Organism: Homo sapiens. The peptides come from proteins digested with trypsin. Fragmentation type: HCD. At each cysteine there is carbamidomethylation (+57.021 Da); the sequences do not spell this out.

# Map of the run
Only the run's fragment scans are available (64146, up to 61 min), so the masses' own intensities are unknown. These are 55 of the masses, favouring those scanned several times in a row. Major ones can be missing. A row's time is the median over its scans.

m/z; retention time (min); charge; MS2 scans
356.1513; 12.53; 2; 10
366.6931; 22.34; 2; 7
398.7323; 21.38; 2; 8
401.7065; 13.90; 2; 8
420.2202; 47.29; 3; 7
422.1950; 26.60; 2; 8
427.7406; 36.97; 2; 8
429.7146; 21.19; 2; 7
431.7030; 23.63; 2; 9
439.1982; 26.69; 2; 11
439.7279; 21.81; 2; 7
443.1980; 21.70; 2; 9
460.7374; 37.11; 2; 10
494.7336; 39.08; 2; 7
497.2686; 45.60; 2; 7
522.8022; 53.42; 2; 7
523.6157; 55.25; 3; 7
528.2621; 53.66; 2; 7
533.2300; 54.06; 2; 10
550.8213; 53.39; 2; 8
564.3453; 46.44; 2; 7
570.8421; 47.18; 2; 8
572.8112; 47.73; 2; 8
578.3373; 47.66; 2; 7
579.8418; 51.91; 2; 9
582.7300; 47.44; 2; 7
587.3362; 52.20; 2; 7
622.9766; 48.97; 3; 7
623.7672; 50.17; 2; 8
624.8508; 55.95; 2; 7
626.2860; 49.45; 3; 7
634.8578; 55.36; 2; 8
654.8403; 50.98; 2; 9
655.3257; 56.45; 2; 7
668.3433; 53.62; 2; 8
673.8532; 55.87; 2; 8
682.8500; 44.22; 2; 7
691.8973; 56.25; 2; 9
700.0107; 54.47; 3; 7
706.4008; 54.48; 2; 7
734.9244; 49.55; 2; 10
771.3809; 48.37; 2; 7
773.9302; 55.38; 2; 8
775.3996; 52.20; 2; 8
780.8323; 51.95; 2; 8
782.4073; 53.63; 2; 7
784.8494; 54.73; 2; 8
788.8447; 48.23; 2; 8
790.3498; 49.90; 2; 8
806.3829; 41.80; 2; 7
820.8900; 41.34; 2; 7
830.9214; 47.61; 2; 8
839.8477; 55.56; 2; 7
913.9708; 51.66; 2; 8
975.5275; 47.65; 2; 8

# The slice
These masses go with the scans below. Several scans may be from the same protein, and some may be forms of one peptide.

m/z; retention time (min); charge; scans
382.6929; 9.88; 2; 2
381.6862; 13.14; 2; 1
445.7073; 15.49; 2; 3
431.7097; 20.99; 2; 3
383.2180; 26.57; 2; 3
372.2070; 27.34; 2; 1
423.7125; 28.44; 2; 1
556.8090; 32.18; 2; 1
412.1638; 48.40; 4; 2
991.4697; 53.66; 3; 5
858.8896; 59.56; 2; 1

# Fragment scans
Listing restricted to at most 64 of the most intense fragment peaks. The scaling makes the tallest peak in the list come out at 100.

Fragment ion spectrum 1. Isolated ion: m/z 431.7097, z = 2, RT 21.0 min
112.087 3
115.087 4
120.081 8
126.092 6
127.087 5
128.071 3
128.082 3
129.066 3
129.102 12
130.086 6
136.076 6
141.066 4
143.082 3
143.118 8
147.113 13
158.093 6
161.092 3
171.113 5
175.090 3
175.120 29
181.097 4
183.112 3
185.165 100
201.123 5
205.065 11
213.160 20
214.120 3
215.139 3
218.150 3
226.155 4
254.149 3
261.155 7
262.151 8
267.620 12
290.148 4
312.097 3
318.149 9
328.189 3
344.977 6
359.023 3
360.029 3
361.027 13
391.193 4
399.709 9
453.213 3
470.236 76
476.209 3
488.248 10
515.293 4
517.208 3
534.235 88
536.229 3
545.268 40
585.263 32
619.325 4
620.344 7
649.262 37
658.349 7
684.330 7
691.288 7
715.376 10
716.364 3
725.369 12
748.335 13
Matched peaks: y1 +R = 175.120 | y2 +S = 262.151 | y3 +E = 391.193 | y4 +P = 488.248 | y5 +G = 545.268 | y6 +L = 658.349 | y7 +G = 715.376 | b2 +M(+15.99)G = 205.065 | b3 +L = 318.149 | y1-NH3 = 158.093 | y4-H2O = 470.236 | b2-CH4SO = 141.066 | b3-CH4SO = 254.149 | a3 = 290.148 | prec-CH4SO^2 = 399.709 | immonium R-NH3 = 112.087
Best hit: M(+15.99)GLGPESR
ID confidence: very high

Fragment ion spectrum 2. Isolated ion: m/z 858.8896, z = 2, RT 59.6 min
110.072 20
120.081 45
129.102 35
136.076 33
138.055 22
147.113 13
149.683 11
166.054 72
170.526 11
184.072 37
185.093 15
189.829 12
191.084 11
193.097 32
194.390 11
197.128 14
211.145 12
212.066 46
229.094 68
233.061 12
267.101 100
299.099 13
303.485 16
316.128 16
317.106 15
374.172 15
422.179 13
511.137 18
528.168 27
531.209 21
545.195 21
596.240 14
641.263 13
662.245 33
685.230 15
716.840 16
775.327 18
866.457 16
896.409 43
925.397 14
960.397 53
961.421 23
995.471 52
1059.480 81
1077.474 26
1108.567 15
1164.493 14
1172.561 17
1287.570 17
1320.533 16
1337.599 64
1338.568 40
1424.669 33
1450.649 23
Matched peaks: y1 +M(+15.99) = 166.054 | y2 +T = 267.101 | y4 +E(+21.98)L = 531.209 | y5 +M = 662.245 | y6 +I = 775.327 | y8 +NA = 960.397 | y9 +V = 1059.480 | y10 +I = 1172.561 | y11 +D = 1287.570 | b2 +NN = 229.094 | b3 +S = 316.128 | b5 +ND = 545.195 | b12 = 1337.599 | b13 +L = 1450.649 | y8-CH4SO = 896.409 | y10-CH4SO = 1108.567 | y13-CH4SO = 1424.669 | b2-NH3 = 212.066 | b3-NH3 = 299.099 | b5-NH3 = 528.168 | b6-NH3 = 641.263 | b9-NH3 = 925.397 | b12-NH3 = 1320.533 | int SND = 317.106
Best hit: NNSNDIVNAIMELTM(+15.99) and a sodium ion in place of a proton (+21.982 Da), position not fixed by the fragments
ID confidence: high

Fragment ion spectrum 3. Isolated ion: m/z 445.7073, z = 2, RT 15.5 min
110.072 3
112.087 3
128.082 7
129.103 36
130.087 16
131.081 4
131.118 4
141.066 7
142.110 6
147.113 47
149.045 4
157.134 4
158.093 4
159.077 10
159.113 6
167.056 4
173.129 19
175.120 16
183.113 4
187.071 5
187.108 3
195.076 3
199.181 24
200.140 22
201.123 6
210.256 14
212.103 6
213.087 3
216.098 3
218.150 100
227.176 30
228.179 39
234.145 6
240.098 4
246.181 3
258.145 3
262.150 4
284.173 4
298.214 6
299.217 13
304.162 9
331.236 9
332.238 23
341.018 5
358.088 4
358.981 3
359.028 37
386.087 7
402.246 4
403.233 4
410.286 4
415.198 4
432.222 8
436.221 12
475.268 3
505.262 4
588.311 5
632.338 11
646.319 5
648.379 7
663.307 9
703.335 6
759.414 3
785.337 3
Matched peaks: y1 +R = 175.120 | y3 +DL = 403.233 | y5 +NE = 646.319 | y6 +G = 703.335 | b2 +AD = 187.071 | y1-NH3 = 158.093 | a2 = 159.077 | a3 = 216.098 | immonium R-NH3 = 112.087
Best hit: ADGNEDLR at M+1
ID confidence: low

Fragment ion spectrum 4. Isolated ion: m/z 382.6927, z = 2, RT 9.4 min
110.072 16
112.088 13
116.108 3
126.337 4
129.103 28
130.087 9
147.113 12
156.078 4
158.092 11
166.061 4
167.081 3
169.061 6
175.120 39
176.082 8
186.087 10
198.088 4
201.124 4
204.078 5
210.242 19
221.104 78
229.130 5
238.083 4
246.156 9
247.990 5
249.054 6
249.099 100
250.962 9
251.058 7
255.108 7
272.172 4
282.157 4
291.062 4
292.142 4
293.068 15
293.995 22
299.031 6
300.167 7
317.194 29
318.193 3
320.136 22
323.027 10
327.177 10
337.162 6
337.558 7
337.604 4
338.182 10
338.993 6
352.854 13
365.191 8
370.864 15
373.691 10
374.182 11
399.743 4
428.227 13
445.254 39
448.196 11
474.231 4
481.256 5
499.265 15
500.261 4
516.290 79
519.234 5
Matched peaks: y1 +R = 175.120 | y2 +A = 246.156 | y3 +A = 317.194 | y4 +Q = 445.254 | y5 +A = 516.290 | y6^2 +H = 327.177 | b2 +(-17.03)-QH = 249.099 | b3 +A = 320.136 | b4 +Q = 448.196 | b5 +A = 519.234 | y1-NH3 = 158.092 | y2-NH3 = 229.130 | y3-NH3 = 300.167 | y4-NH3 = 428.227 | y5-NH3 = 499.265 | a2 = 221.104 | a3 = 292.142 | prec-H2O^2 = 373.691 | prec-NH3^2 = 374.182 | int HAQ = 337.162 | immonium H = 110.072 | immonium R-NH3 = 112.088
Best hit: (-17.03)-QHAQAAR
ID confidence: very high

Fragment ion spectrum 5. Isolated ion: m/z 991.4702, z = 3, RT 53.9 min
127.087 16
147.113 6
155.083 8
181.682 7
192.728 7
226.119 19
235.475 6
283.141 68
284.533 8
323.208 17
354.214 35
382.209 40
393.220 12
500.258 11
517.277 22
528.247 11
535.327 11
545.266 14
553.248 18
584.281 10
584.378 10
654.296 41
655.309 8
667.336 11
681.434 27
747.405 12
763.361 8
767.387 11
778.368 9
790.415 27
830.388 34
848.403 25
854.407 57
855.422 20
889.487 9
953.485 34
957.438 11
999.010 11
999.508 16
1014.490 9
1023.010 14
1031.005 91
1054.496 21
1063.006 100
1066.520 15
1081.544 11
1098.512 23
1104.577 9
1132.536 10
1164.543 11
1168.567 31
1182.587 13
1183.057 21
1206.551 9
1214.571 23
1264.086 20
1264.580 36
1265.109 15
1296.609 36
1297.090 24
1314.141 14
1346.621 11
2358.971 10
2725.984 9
Matched peaks: y1 +K = 147.113 | y3 +M(+15.99)V = 393.220 | y4 +C = 553.248 | y5 +T = 654.296 | y6 +I = 767.387 | y7 +S = 854.407 | y8 +V = 953.485 | y9 +Q = 1081.544 | y10 +S = 1168.567 | y11 +Q = 1296.609 | y17^2 = 1014.490 | y18^2 +P = 1063.006 | y19^2 +A = 1098.512 | y21^2 +TM = 1214.571 | b2 +GP = 155.083 | b3 +Q = 283.141 | b4 +V = 382.209 | b5 +Y = 545.266 | b8 +TMA = 848.403 | y7-CH4SO = 790.415 | y8-CH4SO = 889.487 | y10-CH4SO = 1104.577 | y16-NH3^2 = 957.438 | y18-CH4SO^2 = 1031.005 | y18-NH3^2 = 1054.496 | y19-CH4SO^2 = 1066.520 | b5-NH3 = 528.247 | b8-H2O = 830.388 | a2 = 127.087 | a4 = 354.214 | a5 = 517.277 | int PQ = 226.119 | int PPK = 323.208
Best hit: GPQVYTMAPPKEEM(+15.99)TQSQVSITCM(+15.99)VK
ID confidence: very high

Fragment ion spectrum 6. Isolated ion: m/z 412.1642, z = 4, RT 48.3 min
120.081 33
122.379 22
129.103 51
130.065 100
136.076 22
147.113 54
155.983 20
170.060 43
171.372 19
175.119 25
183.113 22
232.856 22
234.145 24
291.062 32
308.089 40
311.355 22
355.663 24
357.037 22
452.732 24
Matched peaks: no ion series assigned
Best hit: unidentified

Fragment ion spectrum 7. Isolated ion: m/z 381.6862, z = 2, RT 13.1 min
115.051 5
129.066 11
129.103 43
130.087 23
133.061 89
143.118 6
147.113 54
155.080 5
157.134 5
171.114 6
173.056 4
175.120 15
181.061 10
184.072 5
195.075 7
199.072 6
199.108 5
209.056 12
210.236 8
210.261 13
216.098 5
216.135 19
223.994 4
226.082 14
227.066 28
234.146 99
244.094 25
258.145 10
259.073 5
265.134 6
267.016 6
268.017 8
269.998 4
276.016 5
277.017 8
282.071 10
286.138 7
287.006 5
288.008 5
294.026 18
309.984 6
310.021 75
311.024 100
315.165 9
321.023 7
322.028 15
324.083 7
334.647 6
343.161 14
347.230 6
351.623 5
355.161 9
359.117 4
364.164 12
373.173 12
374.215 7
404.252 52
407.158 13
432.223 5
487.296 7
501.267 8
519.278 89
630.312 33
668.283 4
Matched peaks: y1 +K = 147.113 | y3 +SL = 347.230 | y4 +G = 404.252 | y5 +D = 519.278 | b2 +NE = 244.094 | b3 +D = 359.117 | y1-H2O = 129.103 | y1-NH3 = 130.087 | y5-H2O = 501.267 | y6-H2O = 630.312 | b2-H2O = 226.082 | b2-NH3 = 227.066 | a2 = 216.098 | prec-NH3^2 = 373.173 | int GSL = 258.145
Best hit: NEDGSLK
ID confidence: high

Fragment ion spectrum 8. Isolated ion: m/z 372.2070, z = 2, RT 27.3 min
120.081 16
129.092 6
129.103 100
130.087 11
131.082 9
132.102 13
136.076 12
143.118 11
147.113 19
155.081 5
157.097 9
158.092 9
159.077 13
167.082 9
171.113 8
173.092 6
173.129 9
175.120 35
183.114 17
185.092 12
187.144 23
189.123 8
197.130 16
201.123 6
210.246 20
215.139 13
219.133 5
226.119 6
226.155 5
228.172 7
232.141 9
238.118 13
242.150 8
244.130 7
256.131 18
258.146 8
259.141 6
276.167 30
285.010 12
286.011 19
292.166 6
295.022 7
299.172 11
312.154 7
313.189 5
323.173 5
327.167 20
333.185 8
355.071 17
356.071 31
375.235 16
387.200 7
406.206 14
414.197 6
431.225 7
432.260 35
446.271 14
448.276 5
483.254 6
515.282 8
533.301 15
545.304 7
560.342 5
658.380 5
Matched peaks: y1 +R = 175.120 | y2 +T = 276.167 | y3 +V = 375.235 | y4 +G = 432.260 | y5 +T = 533.301 | b3 +(-17.03)-QVT = 312.154 | y1-NH3 = 158.092 | y2-NH3 = 259.141 | y5-H2O^2 = 258.146 | a2 = 183.114
Best hit: (-17.03)-QVTGVTR
ID confidence: very high

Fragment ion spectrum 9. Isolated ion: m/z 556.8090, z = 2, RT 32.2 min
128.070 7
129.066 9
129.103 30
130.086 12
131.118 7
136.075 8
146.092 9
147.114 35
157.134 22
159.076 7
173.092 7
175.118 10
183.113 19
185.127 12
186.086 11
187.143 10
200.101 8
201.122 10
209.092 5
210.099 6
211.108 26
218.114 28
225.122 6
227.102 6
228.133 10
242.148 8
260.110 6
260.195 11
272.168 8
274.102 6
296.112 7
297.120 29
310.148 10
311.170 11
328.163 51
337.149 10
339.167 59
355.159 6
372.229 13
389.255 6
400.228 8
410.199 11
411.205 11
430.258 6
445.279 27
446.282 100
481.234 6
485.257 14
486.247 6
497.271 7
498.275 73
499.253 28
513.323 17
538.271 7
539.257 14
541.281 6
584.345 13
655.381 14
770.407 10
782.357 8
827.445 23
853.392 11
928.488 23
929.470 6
Matched peaks: y1 +R = 175.118 | y2 +P = 272.168 | y3 +Q = 400.228 | y4 +I = 513.323 | y5 +A = 584.345 | y6 +A = 655.381 | y7 +D = 770.407 | y8 +G = 827.445 | y9 +T = 928.488 | b2 +AL = 185.127 | a2 = 157.134
Best hit: ALTGDAAIQPR
ID confidence: very high

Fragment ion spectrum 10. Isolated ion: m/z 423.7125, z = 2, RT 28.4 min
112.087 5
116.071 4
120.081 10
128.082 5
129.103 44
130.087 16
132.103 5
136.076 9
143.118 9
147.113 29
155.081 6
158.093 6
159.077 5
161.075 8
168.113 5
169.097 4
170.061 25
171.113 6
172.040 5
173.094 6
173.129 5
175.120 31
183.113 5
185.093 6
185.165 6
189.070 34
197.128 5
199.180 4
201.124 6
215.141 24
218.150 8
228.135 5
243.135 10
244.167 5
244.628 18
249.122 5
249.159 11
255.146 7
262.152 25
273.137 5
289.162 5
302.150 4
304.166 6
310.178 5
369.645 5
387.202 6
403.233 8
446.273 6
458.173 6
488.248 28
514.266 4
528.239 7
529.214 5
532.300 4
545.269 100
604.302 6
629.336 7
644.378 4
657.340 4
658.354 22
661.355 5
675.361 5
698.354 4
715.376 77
Against scan 1, this peptide measures about 15.99 Da lighter. Shared peaks include that scan's y1, y2, y4, y5, y6 and y7. Shifted by that mass: that scan's b2 to 189.070.
Matched peaks: y1 +R = 175.120 | y2 +S = 262.152 | y4 +PE = 488.248 | y4^2 = 244.628 | y5 +G = 545.269 | y5^2 = 273.137 | y6 +L = 658.354 | y7 +G = 715.376 | b2 +MG = 189.070 | y1-NH3 = 158.093 | y5-NH3 = 528.239 | y7-NH3 = 698.354 | a2 = 161.075 | int GL-CO = 143.118 | int GP = 155.081 | int GL = 171.113 | int GLG = 228.135 | immonium R-NH3 = 112.087
Best hit: MGLGPESR
ID confidence: very high

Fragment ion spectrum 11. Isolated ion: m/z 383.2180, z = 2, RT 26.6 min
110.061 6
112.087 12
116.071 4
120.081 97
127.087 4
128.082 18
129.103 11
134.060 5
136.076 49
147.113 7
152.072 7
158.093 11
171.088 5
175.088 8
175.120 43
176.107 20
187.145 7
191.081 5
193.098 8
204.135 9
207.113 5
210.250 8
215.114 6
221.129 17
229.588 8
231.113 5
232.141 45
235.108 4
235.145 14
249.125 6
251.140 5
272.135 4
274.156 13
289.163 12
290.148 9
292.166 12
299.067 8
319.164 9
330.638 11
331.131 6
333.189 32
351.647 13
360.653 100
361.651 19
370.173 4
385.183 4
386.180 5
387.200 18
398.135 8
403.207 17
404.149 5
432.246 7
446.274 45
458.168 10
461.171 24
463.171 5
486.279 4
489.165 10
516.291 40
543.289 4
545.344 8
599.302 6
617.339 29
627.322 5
Matched peaks: y1 +R = 175.120 | y2 +G = 232.141 | y3 +G = 289.163 | b2 +FT = 249.125 | y1-NH3 = 158.093 | y2-NH3 = 215.114 | y3-NH3 = 272.135 | b2-H2O = 231.113 | a2 = 221.129 | a3 = 292.166 | immonium R-NH3 = 112.087 | immonium F = 120.081
Best hit: FTARGGR at M+1
ID confidence: high

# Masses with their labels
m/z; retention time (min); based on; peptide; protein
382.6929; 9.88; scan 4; (-17.03)-QHAQAAR; KCMF1
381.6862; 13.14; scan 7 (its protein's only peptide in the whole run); NEDGSLK; TRANK1 (rests on one peptide)
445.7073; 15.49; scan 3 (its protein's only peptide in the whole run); ADGNEDLR at M+1 (only a guess); KLHDC2, if the peptide is right (rests on one peptide)
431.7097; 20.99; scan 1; M(+15.99)GLGPESR; MRPL17
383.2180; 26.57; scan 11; FTARGGR at M+1; PRRC2A
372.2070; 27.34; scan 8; (-17.03)-QVTGVTR; NACA (or a close relative)
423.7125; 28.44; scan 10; MGLGPESR; MRPL17
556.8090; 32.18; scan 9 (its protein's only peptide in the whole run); ALTGDAAIQPR; GTPBP6 (rests on one peptide)
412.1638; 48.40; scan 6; no label; -
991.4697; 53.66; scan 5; GPQVYTMAPPKEEM(+15.99)TQSQVSITCM(+15.99)VK; -
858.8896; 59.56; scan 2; NNSNDIVNAIMELTM(+15.99) + a sodium ion in place of a proton (+21.982 Da) (site open); NACA

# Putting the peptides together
- Scans 2 and 8: 2 peptides of Nascent polypeptide-associated complex subunit alpha (NACA, Q13765). These scans cover residues 87-93 and 201-215 of its 215 residues. 1 of the peptides could also come from a close relative.